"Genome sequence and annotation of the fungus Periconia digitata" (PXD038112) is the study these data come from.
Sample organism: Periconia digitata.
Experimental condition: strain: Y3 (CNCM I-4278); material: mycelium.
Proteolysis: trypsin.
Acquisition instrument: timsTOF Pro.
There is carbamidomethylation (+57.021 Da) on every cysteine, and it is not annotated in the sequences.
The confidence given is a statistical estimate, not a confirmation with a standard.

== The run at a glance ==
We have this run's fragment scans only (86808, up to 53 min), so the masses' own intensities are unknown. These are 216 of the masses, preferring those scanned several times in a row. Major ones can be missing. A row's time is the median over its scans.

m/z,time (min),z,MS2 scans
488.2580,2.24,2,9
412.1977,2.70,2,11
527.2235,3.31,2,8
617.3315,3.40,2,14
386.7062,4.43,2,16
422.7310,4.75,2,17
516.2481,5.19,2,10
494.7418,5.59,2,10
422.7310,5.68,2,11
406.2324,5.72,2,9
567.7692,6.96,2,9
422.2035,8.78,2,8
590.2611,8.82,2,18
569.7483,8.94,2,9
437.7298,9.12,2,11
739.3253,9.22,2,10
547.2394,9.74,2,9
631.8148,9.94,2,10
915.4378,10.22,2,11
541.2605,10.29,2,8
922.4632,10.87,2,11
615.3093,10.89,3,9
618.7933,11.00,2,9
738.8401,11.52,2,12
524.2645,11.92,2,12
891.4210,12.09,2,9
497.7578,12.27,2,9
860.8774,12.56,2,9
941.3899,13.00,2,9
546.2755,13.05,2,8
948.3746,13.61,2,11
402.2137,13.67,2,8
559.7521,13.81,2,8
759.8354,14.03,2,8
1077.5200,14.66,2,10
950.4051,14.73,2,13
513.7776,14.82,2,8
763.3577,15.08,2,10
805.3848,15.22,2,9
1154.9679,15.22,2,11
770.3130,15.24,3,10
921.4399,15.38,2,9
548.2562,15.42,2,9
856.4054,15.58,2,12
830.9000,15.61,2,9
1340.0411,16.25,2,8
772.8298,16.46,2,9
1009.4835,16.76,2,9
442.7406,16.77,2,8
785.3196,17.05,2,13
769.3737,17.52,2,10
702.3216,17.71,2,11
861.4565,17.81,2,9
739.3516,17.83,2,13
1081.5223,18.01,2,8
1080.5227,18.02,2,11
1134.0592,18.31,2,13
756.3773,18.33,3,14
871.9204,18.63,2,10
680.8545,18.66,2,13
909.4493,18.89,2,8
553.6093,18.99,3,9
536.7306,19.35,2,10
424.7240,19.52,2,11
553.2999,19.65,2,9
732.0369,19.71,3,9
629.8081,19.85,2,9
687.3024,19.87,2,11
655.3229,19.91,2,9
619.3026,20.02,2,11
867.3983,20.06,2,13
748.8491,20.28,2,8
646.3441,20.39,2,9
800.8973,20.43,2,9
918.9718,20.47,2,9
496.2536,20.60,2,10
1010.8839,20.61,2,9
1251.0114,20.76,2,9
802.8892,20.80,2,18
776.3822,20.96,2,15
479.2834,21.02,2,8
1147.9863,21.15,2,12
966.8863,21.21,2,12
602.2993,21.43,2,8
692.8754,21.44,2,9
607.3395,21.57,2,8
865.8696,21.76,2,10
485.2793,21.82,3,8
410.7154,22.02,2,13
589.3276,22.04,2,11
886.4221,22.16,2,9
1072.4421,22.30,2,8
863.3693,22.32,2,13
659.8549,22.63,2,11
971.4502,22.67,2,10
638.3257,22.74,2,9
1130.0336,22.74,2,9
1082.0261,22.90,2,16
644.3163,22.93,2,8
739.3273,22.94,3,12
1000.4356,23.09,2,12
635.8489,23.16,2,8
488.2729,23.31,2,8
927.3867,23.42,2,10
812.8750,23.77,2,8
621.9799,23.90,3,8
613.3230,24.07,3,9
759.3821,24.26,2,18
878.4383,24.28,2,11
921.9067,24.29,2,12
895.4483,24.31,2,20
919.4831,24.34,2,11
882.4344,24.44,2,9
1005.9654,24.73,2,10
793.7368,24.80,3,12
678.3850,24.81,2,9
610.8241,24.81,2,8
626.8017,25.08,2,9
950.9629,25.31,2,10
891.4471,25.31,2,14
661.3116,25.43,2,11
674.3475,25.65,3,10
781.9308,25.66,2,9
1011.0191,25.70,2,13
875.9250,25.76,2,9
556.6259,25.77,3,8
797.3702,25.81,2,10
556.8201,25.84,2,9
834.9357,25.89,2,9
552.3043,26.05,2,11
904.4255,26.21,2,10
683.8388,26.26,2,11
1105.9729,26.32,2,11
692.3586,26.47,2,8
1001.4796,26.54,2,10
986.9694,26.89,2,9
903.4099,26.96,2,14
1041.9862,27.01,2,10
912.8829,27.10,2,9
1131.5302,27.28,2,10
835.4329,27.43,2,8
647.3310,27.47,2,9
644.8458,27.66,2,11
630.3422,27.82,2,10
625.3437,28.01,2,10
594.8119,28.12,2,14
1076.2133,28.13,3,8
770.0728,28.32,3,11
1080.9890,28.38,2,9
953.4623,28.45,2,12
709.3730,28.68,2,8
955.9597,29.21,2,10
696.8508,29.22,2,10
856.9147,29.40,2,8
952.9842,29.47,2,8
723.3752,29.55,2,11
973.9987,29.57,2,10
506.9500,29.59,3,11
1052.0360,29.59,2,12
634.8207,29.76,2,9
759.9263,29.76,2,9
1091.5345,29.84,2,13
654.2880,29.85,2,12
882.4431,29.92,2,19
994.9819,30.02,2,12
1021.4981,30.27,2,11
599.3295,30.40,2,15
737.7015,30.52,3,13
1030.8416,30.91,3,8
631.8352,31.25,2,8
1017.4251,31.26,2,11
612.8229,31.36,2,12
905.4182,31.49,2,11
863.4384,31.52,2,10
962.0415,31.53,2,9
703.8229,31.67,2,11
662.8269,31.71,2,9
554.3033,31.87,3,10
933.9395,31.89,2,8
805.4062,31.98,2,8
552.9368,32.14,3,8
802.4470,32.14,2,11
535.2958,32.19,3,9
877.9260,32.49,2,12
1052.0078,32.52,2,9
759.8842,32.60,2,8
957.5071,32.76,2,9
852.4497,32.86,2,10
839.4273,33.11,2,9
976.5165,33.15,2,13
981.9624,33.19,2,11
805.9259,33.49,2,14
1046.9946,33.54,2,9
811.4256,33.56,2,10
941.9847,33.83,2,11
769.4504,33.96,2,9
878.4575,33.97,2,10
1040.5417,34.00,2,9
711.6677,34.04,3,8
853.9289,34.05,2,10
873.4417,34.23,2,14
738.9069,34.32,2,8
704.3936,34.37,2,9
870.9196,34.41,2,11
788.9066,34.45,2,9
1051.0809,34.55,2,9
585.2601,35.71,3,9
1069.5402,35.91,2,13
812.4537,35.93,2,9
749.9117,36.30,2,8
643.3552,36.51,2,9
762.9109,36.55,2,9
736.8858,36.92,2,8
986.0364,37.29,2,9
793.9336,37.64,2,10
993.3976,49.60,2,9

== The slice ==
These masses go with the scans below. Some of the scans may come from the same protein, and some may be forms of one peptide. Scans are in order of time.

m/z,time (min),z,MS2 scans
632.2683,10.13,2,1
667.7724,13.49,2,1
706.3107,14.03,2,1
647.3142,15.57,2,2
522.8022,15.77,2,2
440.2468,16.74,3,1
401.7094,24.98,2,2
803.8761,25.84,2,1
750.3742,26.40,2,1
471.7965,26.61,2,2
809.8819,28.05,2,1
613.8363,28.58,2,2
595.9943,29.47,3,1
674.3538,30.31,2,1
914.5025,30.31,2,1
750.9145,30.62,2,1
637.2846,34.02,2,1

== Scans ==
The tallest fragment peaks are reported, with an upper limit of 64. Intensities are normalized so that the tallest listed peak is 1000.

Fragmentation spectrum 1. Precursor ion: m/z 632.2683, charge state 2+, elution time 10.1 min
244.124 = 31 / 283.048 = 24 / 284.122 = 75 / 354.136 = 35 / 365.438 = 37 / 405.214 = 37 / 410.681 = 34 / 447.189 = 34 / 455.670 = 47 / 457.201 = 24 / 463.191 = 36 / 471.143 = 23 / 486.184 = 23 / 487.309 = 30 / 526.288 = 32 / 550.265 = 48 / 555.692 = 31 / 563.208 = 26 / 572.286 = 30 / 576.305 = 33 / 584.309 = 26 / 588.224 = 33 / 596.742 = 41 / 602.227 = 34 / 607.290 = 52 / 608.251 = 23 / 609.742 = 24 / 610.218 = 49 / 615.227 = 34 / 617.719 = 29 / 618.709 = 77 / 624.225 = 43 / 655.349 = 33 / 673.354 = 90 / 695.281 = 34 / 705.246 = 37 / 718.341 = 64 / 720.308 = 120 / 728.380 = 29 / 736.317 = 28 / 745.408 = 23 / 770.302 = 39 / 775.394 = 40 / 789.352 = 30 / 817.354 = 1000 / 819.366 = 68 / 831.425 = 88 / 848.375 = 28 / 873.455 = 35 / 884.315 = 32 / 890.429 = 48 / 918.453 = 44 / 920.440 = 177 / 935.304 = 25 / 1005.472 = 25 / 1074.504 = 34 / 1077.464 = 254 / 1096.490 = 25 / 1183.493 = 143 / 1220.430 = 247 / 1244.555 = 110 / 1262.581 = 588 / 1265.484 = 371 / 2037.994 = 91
Peak annotations: 720.308 = y5 | 817.354 = y6 | 1077.464 = y8 | 596.742 = y9++ | 284.122 = b3 | 447.189 = b4
Sequences that fit:
* ADPYPQEQCR: highly likely
Source protein: Protein kinase domain-containing protein (PDIGIT_LOCUS6280, A0A9W4UEH6)

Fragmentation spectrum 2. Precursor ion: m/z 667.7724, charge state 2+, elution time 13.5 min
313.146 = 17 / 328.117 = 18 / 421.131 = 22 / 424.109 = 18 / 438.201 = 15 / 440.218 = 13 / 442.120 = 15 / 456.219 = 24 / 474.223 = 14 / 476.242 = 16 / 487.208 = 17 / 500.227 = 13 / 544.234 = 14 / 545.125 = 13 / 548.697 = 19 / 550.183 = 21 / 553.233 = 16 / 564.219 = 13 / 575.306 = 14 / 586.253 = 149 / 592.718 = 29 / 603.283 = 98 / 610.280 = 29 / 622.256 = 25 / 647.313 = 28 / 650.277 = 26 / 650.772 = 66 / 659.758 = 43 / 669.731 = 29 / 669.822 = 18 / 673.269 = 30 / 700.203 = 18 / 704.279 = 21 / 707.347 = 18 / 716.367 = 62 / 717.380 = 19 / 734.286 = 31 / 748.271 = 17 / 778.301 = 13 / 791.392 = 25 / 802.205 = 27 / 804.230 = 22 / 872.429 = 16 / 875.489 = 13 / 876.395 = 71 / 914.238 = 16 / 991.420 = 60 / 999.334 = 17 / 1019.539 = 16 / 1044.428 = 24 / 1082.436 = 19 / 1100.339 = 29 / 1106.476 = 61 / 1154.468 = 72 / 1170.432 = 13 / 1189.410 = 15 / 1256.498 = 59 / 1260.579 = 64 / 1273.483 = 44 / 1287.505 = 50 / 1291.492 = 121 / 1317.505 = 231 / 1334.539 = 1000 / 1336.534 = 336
Peak annotations: 456.219 = y4 | 603.283 = y5 | 716.367 = y6 | 876.395 = y7 | 991.420 = y8 | 553.233 = y9++ | 438.201 = y4-H2O | 586.253 = y5-NH3 | 487.208 = y8-H2O++ | 544.234 = y9-H2O++ | 442.120 = b4-NH3 | 1334.539 = precursor
Sequences that fit:
* DNNDCIFDHGK: almost certain
Source protein: Protein kinase domain-containing protein (PDIGIT_LOCUS6280, A0A9W4UEH6)

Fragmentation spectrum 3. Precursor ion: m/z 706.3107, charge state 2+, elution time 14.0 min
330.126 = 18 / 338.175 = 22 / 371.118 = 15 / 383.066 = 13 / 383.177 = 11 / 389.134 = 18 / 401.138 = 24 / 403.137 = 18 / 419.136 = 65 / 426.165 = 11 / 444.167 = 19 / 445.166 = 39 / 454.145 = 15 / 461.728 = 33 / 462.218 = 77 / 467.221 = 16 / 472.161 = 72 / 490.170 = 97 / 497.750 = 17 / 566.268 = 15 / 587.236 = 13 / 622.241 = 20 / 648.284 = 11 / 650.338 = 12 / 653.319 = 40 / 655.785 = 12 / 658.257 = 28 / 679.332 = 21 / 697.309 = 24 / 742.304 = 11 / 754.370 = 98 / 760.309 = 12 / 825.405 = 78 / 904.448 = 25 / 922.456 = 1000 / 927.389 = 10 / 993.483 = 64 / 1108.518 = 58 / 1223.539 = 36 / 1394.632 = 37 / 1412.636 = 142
Peak annotations: 338.175 = y2 | 467.221 = y3 | 653.319 = y5 | 754.370 = y6 | 825.405 = y7 | 922.456 = y8 | 461.728 = y8++ | 993.483 = y9 | 1108.518 = y10 | 1223.539 = y11 | 655.785 = y12++ | 419.136 = b4 | 490.170 = b5 | 587.236 = b6 | 658.257 = b7 | 904.448 = y8-H2O | 401.138 = b4-H2O | 472.161 = b5-H2O | 927.389 = b10-H2O | 697.309 = precursor-H2O++
Sequences that fit:
* TSDDAPATSVEYR: almost certain
Source protein: rRNA 2'-O-methyltransferase fibrillarin (PDIGIT_LOCUS9406, A0A9W4UHY1)

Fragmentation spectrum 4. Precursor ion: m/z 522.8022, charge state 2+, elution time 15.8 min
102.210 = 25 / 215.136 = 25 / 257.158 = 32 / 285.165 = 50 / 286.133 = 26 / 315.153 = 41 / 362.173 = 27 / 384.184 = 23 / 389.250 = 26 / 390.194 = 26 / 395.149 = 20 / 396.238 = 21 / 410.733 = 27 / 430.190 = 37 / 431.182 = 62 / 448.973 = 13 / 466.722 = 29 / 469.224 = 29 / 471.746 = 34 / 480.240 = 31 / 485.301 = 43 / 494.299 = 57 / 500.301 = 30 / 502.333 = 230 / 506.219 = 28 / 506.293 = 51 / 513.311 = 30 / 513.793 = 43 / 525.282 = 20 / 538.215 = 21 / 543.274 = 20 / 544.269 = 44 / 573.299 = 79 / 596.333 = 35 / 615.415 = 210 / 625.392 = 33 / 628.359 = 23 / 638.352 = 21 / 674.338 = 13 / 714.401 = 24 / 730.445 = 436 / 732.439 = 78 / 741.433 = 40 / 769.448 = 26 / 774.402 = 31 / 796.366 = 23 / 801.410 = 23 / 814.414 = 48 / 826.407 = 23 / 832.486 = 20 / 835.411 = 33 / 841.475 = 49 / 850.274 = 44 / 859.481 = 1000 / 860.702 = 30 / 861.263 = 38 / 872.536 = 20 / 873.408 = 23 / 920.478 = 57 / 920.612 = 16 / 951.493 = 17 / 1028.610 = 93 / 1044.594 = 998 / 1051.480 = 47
Peak annotations: 389.250 = y3 | 502.333 = y4 | 615.415 = y5 | 730.445 = y6 | 859.481 = y7 | 494.299 = y8++ | 430.190 = b4 | 543.274 = b5 | 769.448 = b7 | 485.301 = y4-NH3 | 841.475 = y7-H2O | 638.352 = b6-H2O | 513.793 = precursor-H2O++ | 1044.594 = precursor | 215.136 = int LT
Sequences that fit:
* GKEDLLLTR: almost certain
Source protein: rRNA 2'-O-methyltransferase fibrillarin (PDIGIT_LOCUS9406, A0A9W4UHY1)

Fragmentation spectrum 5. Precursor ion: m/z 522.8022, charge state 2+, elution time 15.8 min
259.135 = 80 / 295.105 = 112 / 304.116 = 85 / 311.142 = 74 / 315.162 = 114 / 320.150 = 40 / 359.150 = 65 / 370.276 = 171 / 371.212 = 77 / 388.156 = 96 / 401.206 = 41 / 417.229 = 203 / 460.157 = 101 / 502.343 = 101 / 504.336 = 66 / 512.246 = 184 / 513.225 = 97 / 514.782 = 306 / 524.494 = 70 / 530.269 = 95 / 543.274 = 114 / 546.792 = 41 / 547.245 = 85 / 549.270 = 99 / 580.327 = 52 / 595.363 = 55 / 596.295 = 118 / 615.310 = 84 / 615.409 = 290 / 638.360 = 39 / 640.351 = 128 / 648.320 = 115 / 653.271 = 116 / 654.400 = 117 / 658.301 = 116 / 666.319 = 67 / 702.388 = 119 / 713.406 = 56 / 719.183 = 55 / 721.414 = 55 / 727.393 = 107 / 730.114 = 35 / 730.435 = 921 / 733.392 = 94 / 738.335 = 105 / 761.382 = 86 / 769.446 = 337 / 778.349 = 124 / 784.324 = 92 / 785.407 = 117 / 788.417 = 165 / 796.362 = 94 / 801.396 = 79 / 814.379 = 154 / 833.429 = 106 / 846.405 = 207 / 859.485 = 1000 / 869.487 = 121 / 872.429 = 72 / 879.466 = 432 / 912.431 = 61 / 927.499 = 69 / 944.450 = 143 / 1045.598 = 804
The same precursor as scan 4 and at about the same time. Recurring here: that scan's b5, b7, y4, y5, y6 and y7.
Peak annotations: 502.343 = y4 | 615.409 = y5 | 730.435 = y6 | 859.485 = y7 | 315.162 = b3 | 543.274 = b5 | 769.446 = b7 | 259.135 = y2-NH3 | 713.406 = y6-NH3 | 638.360 = b6-H2O
Sequences that fit:
* GKEDLLLTR: almost certain
Source protein: rRNA 2'-O-methyltransferase fibrillarin (PDIGIT_LOCUS9406, A0A9W4UHY1)

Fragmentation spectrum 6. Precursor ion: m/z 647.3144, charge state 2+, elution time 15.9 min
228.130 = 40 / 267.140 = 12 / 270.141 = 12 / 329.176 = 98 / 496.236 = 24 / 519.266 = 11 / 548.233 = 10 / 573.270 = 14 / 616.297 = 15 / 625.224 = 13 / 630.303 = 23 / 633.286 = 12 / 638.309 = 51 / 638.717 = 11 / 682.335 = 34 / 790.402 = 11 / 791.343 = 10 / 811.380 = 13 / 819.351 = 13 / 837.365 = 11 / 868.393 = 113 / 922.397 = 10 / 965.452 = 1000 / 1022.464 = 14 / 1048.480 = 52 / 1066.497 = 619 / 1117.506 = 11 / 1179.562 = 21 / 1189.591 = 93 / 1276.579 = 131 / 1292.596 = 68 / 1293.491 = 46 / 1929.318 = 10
Peak annotations: 496.236 = y4 | 682.335 = y6 | 811.380 = y7 | 868.393 = y8 | 965.452 = y9 | 1066.497 = y10 | 1179.562 = y11 | 228.130 = b2 | 329.176 = b3 | 1048.480 = y10-H2O | 638.309 = precursor-H2O++ | 633.286 = int PGESVY
Sequences that fit:
* NITPGESVYGEK: almost certain
Source protein: rRNA 2'-O-methyltransferase fibrillarin (PDIGIT_LOCUS9406, A0A9W4UHY1)

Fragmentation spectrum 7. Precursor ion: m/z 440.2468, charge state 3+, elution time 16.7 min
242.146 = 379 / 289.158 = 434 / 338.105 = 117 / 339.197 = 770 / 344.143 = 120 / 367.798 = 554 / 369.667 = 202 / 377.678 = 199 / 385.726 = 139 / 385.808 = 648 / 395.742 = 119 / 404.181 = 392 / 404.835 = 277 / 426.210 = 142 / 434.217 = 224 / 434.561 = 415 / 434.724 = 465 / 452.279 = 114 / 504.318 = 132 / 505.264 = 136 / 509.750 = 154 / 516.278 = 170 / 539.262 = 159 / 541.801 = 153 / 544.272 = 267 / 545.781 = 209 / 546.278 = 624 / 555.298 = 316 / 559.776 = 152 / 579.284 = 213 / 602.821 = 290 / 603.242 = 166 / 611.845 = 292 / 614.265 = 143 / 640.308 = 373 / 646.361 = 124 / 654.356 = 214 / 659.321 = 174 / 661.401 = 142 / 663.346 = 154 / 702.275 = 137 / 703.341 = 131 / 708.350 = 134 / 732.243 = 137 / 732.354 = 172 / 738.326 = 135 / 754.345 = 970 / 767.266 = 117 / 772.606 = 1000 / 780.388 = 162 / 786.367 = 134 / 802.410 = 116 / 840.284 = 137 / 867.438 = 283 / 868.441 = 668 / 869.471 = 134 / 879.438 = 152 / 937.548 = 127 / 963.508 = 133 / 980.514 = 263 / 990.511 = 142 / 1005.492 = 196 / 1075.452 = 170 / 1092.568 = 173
Peak annotations: 289.158 = y2 | 404.181 = y3 | 640.308 = y5 | 754.345 = y6 | 377.678 = y6++ | 867.438 = y7 | 434.217 = y7++ | 980.514 = y8 | 339.197 = b3 | 452.279 = b4 | 545.781 = y9-H2O++ | 546.278 = y9-NH3++ | 602.821 = y10-NH3++ | 661.401 = b6-H2O | 434.561 = precursor-NH3+++
Sequences that fit:
* PLQIINHVDNR: almost certain
Source protein: 5'-3' exoribonuclease 1 (PDIGIT_LOCUS2694, A0A9W4U774)

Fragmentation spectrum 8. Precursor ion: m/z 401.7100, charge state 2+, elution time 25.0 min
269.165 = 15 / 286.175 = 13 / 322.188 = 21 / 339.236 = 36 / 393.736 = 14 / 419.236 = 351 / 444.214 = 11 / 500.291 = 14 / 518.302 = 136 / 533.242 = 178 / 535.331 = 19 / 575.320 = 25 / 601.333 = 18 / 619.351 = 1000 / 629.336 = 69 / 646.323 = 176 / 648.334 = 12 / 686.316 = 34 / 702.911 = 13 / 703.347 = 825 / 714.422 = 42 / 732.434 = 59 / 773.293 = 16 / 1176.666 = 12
Peak annotations: no assignments
Sequences that fit: not identified

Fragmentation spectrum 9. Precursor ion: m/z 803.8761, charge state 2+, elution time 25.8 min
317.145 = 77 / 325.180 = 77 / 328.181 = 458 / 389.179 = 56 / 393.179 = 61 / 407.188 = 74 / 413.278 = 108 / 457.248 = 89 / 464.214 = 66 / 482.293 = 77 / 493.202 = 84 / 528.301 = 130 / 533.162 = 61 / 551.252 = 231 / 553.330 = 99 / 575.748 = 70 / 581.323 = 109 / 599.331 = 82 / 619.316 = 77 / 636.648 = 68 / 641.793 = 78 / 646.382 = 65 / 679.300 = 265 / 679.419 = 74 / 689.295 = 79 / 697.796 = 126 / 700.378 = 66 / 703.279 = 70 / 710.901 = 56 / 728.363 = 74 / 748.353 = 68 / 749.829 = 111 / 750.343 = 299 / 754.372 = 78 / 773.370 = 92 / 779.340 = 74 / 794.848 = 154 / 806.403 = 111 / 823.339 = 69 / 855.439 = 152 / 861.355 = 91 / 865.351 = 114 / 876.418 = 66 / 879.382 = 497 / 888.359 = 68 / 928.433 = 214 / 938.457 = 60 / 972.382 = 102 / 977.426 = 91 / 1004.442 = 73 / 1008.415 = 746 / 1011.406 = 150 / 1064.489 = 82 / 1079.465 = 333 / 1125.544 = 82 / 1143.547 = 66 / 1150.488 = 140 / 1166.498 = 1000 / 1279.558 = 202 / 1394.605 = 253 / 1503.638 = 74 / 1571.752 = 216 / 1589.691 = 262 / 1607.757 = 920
Peak annotations: 393.179 = y3 | 464.214 = y4 | 551.252 = y5 | 679.300 = y6 | 750.343 = y7 | 879.382 = y8 | 1008.415 = y9 | 1079.465 = y10 | 1166.498 = y11 | 1279.558 = y12 | 1394.605 = y13 | 697.796 = y13++ | 328.181 = b3 | 528.301 = b5 | 599.331 = b6 | 1143.547 = b11 | 861.355 = y8-H2O | 689.295 = y13-NH3++ | 581.323 = b6-H2O | 1125.544 = b11-H2O
Sequences that fit:
* IVDISAEEAQSAMDK: almost certain
Source protein: 5'-3' exoribonuclease 1 (PDIGIT_LOCUS2694, A0A9W4U774)

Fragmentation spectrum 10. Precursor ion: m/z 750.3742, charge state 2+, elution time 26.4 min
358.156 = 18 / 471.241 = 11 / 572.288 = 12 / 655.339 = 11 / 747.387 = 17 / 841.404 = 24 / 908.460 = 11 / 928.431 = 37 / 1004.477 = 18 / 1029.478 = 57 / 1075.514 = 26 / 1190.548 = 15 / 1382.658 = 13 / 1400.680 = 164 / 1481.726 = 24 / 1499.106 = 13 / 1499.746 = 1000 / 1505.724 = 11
Peak annotations: 747.387 = y7 | 1004.477 = y9 | 1075.514 = y10 | 1190.548 = y11 | 1400.680 = y13 | 1382.658 = y13-H2O | 1499.746 = precursor
Sequences that fit:
* VPLDAEQLDSDAVK: highly likely
Source protein: 5'-3' exoribonuclease 1 (PDIGIT_LOCUS2694, A0A9W4U774)

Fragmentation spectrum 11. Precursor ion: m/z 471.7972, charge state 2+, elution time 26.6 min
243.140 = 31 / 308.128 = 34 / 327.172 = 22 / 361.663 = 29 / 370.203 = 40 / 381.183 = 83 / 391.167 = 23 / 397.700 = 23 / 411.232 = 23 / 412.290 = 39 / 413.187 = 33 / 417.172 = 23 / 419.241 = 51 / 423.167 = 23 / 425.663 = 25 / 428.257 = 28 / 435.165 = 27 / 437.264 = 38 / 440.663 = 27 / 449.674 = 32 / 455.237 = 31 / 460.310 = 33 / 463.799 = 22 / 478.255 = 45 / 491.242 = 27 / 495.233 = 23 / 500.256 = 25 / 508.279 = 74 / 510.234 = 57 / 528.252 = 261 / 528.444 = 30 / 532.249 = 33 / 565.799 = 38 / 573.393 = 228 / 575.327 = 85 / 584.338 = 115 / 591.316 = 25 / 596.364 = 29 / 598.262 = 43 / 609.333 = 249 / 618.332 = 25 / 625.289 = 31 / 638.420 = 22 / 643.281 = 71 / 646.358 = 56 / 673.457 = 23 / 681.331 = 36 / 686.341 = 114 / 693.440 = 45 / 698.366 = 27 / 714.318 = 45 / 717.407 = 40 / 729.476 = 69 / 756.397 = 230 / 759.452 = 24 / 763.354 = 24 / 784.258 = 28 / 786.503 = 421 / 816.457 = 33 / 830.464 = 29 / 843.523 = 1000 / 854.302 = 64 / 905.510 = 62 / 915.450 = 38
Peak annotations: 460.310 = y4 | 573.393 = y5 | 729.476 = y7 | 786.503 = y8 | 843.523 = y9 | 370.203 = b5
Sequences that fit:
* VGGGVLISIK: highly likely
Source protein: rRNA 2'-O-methyltransferase fibrillarin (PDIGIT_LOCUS9406, A0A9W4UHY1)

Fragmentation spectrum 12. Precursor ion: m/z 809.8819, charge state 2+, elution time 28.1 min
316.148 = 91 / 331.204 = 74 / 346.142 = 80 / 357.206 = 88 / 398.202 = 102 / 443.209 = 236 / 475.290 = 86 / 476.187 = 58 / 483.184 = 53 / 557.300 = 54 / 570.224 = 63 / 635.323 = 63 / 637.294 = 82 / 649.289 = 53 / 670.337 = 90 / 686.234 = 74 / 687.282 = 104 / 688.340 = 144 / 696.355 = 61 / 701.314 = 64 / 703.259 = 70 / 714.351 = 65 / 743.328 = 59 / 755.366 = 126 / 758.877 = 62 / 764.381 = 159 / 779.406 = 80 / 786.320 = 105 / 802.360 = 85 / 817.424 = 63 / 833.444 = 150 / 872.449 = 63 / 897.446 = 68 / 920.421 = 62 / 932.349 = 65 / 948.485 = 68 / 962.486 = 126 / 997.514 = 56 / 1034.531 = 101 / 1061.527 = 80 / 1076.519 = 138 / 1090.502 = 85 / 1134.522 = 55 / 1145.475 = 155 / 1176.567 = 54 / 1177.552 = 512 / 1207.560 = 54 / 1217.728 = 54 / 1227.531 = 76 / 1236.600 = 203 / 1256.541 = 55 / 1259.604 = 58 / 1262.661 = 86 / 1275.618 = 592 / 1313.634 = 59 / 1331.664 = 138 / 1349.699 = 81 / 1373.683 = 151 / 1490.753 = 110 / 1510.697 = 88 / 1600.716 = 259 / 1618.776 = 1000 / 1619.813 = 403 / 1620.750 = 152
Peak annotations: 833.444 = y7 | 1061.527 = y9 | 1176.567 = y10 | 1275.618 = y11 | 443.209 = b4 | 786.320 = b7 | 1145.475 = b10 | 1227.531 = b11-NH3 | 316.148 = a3
Sequences that fit:
* DEVVDNNMEVVEVK: highly likely
Source protein: Major facilitator superfamily (MFS) profile domain-containing protein (PDIGIT_LOCUS13910, A0A9W4UR03)

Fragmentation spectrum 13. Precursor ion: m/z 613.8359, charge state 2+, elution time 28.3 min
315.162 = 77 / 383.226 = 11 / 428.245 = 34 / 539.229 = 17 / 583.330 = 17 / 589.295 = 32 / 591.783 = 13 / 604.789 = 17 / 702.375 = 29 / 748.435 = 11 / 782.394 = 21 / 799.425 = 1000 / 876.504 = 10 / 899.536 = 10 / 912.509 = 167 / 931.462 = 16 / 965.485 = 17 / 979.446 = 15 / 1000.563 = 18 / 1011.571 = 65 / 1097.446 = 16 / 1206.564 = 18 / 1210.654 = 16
Peak annotations: 589.295 = y5 | 702.375 = y6 | 799.425 = y7 | 912.509 = y8 | 1011.571 = y9 | 315.162 = b3 | 428.245 = b4 | 782.394 = y7-NH3
Sequences that fit:
* TNVIPIVEDAR: almost certain
Source protein: rRNA 2'-O-methyltransferase fibrillarin (PDIGIT_LOCUS9406, A0A9W4UHY1)

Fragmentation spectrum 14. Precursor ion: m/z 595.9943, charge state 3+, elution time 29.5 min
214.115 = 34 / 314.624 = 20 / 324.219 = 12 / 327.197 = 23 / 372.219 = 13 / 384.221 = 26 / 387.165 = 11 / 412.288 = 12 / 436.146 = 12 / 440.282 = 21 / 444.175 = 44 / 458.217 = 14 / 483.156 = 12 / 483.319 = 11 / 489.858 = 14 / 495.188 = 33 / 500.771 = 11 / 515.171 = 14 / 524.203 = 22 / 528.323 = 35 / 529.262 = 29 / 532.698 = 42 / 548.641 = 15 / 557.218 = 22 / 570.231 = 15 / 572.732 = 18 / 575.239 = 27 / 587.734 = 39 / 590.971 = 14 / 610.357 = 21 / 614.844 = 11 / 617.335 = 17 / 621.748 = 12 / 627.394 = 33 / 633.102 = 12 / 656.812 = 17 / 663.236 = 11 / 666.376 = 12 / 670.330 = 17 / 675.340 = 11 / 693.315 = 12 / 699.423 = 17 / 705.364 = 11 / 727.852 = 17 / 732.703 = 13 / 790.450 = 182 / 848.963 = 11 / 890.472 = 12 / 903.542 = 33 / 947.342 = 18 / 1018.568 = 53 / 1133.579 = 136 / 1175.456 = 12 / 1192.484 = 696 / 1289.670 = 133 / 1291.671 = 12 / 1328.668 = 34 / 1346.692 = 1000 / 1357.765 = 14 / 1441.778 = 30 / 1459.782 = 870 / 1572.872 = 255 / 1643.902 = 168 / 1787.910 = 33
Peak annotations: 372.219 = y4 | 528.323 = y5 | 627.394 = y6 | 790.450 = y7 | 903.542 = y8 | 1018.568 = y9 | 1133.579 = y10 | 1289.670 = y12 | 1346.692 = y13 | 1459.782 = y14 | 1572.872 = y15 | 1643.902 = y16 | 548.641 = y16+++ | 214.115 = b3 | 327.197 = b4 | 440.282 = b5 | 610.357 = y6-NH3 | 500.771 = y9-H2O++ | 1328.668 = y13-H2O | 1441.778 = y14-H2O | 848.963 = y17-H2O++ | 412.288 = a5
Sequences that fit:
* AAAILGGVDDIYVRPGAK: almost certain
Source protein: rRNA 2'-O-methyltransferase fibrillarin (PDIGIT_LOCUS9406, A0A9W4UHY1)

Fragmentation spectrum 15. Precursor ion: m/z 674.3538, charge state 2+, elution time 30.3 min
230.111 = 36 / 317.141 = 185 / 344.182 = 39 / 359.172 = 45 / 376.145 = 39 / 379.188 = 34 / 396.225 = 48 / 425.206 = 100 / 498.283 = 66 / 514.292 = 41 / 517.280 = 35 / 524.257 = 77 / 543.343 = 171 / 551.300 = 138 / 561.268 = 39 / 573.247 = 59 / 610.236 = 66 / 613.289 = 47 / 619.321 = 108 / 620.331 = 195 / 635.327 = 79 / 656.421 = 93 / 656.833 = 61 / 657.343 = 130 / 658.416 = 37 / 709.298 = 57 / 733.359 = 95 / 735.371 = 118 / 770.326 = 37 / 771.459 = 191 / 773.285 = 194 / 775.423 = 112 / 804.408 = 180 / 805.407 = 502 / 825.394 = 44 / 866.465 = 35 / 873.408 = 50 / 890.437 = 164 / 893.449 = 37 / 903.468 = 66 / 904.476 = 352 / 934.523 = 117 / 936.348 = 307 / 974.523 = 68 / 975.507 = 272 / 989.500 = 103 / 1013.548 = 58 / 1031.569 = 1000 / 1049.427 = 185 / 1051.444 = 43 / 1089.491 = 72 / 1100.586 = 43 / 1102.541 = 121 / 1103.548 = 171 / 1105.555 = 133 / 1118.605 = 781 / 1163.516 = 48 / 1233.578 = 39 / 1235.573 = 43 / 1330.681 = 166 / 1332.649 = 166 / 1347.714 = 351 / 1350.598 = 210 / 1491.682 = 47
Peak annotations: 543.343 = y5 | 656.421 = y6 | 771.459 = y7 | 934.523 = y8 | 1031.569 = y9 | 1118.605 = y10 | 230.111 = b2 | 317.141 = b3 | 1013.548 = y9-H2O | 1100.586 = y10-H2O | 551.300 = y10-NH3++ | 376.145 = int PYD
Sequences that fit:
* TQSPYDLPVSLK: almost certain
Source protein: 5'-3' exoribonuclease 1 (PDIGIT_LOCUS2694, A0A9W4U774)
Looks chimeric with: ELEAVANPIMMK/2 at m/z 673.34, with 619.321 = y5 | 804.408 = y7 | 903.468 = y8 | 1103.548 = y10

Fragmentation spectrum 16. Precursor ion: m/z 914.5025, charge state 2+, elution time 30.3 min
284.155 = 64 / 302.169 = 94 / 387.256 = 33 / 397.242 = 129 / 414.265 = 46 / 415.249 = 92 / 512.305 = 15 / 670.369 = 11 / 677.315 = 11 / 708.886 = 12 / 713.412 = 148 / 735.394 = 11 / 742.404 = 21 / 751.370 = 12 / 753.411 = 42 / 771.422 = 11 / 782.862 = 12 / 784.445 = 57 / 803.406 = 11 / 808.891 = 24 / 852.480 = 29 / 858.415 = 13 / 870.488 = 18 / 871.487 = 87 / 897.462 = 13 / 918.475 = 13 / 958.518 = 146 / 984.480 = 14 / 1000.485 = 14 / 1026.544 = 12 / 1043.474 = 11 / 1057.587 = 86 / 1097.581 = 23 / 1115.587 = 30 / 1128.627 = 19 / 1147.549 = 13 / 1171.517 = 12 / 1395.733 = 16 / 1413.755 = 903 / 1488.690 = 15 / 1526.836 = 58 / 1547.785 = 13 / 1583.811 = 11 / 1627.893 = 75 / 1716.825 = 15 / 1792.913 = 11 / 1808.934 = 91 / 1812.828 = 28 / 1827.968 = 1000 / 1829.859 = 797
Peak annotations: 414.265 = y4 | 713.412 = y7 | 784.445 = y8 | 871.487 = y9 | 958.518 = y10 | 1057.587 = y11 | 1128.627 = y12 | 1413.755 = y15 | 1526.836 = y16 | 1627.893 = y17 | 302.169 = b3 | 415.249 = b4 | 512.305 = b5 | 771.422 = b8 | 870.488 = b9 | 1115.587 = b12 | 1395.733 = y15-H2O | 284.155 = b3-H2O | 397.242 = b4-H2O | 753.411 = b8-H2O | 852.480 = b9-H2O | 1026.544 = b11-H2O | 1097.581 = b12-H2O | 387.256 = a4
Sequences that fit:
* SITIPSTAVSSAPTTPLGK: almost certain
Source protein: Protein kinase domain-containing protein (PDIGIT_LOCUS6280, A0A9W4UEH6)

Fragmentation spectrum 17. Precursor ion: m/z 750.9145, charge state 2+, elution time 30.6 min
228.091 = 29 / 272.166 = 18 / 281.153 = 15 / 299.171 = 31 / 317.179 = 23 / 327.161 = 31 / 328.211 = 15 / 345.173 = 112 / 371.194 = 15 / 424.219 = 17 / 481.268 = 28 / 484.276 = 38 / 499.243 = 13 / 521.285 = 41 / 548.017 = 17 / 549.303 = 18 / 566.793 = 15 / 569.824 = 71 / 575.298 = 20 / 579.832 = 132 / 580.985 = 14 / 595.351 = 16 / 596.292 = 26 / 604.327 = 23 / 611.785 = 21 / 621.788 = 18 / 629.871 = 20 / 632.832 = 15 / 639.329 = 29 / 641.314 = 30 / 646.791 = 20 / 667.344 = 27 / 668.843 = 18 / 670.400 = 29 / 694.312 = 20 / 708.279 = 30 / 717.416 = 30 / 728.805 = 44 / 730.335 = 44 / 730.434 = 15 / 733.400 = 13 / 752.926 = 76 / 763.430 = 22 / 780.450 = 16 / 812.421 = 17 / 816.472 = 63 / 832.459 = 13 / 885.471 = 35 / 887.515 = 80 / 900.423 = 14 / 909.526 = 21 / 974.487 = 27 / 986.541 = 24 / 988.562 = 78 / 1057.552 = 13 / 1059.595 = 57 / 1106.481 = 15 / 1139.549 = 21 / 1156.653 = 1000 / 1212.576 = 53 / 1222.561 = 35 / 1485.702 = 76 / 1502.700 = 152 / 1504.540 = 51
Peak annotations: 604.327 = y5 | 717.416 = y6 | 816.472 = y7 | 887.515 = y8 | 988.562 = y9 | 1059.595 = y10 | 1156.653 = y11 | 345.173 = b4 | 569.824 = y11-H2O++ | 327.161 = b4-H2O | 424.219 = b5-H2O | 596.292 = b7-H2O | 667.344 = b8-H2O | 317.179 = a4
Sequences that fit:
* GSTVPATAVLNLTEK: almost certain
Source protein: 5'-3' exoribonuclease 1 (PDIGIT_LOCUS2694, A0A9W4U774)

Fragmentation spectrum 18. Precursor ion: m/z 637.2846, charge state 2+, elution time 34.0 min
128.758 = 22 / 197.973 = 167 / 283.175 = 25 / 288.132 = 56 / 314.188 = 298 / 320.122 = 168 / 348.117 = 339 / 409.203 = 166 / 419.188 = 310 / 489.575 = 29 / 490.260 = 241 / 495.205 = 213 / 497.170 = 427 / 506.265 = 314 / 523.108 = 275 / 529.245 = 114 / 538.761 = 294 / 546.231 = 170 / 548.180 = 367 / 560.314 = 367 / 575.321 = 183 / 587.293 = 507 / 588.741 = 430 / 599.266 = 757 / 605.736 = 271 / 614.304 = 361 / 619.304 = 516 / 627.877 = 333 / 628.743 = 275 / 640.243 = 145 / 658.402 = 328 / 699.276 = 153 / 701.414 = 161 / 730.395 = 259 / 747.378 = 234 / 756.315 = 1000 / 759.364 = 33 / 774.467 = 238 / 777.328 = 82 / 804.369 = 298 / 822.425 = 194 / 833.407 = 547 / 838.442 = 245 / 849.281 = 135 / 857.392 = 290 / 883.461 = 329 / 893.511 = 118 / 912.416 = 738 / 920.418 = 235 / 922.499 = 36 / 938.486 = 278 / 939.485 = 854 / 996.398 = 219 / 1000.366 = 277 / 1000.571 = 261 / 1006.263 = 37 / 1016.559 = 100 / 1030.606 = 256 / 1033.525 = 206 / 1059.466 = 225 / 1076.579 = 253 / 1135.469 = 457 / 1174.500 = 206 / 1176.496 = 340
Peak annotations: 409.203 = y3 | 756.315 = y6 | 912.416 = y8 | 1059.466 = y9 | 1174.500 = y10 | 419.188 = b4
Sequences that fit:
* VDFGVSEMFDK: almost certain
Source protein: Protein kinase domain-containing protein (PDIGIT_LOCUS6280, A0A9W4UEH6)

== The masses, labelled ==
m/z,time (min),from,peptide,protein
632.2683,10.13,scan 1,ADPYPQEQCR,Protein kinase domain-containing protein (A0A9W4UEH6)
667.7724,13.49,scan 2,DNNDCIFDHGK,Protein kinase domain-containing protein (A0A9W4UEH6)
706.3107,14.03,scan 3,TSDDAPATSVEYR,rRNA 2'-O-methyltransferase fibrillarin (A0A9W4UHY1)
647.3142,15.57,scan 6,NITPGESVYGEK,rRNA 2'-O-methyltransferase fibrillarin (A0A9W4UHY1)
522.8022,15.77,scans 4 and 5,GKEDLLLTR,rRNA 2'-O-methyltransferase fibrillarin (A0A9W4UHY1)
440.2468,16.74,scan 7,PLQIINHVDNR,5'-3' exoribonuclease 1 (A0A9W4U774)
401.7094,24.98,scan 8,no label,-
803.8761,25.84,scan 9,IVDISAEEAQSAMDK,5'-3' exoribonuclease 1 (A0A9W4U774)
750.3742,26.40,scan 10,VPLDAEQLDSDAVK,5'-3' exoribonuclease 1 (A0A9W4U774)
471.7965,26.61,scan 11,VGGGVLISIK,rRNA 2'-O-methyltransferase fibrillarin (A0A9W4UHY1)
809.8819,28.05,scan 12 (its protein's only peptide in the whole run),DEVVDNNMEVVEVK,Major facilitator superfamily (MFS) profile domain-containing protein (A0A9W4UR03) (rests on one peptide)
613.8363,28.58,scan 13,TNVIPIVEDAR,rRNA 2'-O-methyltransferase fibrillarin (A0A9W4UHY1)
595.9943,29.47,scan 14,AAAILGGVDDIYVRPGAK,rRNA 2'-O-methyltransferase fibrillarin (A0A9W4UHY1)
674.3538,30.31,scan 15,TQSPYDLPVSLK,5'-3' exoribonuclease 1 (A0A9W4U774)
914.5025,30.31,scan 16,SITIPSTAVSSAPTTPLGK,Protein kinase domain-containing protein (A0A9W4UEH6)
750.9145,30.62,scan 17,GSTVPATAVLNLTEK,5'-3' exoribonuclease 1 (A0A9W4U774)
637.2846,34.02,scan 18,VDFGVSEMFDK,Protein kinase domain-containing protein (A0A9W4UEH6)

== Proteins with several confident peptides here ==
- Scans 1, 2, 16 and 18: 4 peptides of Protein kinase domain-containing protein (PDIGIT_LOCUS6280, A0A9W4UEH6). These scans cover residues 224-233, 272-282, 563-581 and 666-676 of its 777 residues.
- Scans 3, 4, 5, 6, 11, 13 and 14: 6 peptides of rRNA 2'-O-methyltransferase fibrillarin (PDIGIT_LOCUS9406, A0A9W4UHY1). These scans cover residues 98-118, 127-139, 149-166, 212-222 and 260-269 of its 321 residues.
- Scans 7, 9, 10, 15 and 17: 5 peptides of 5'-3' exoribonuclease 1 (PDIGIT_LOCUS2694, A0A9W4U774). These scans cover residues 408-419, 490-504, 939-949, 1103-1116 and 1218-1232 of its 1426 residues.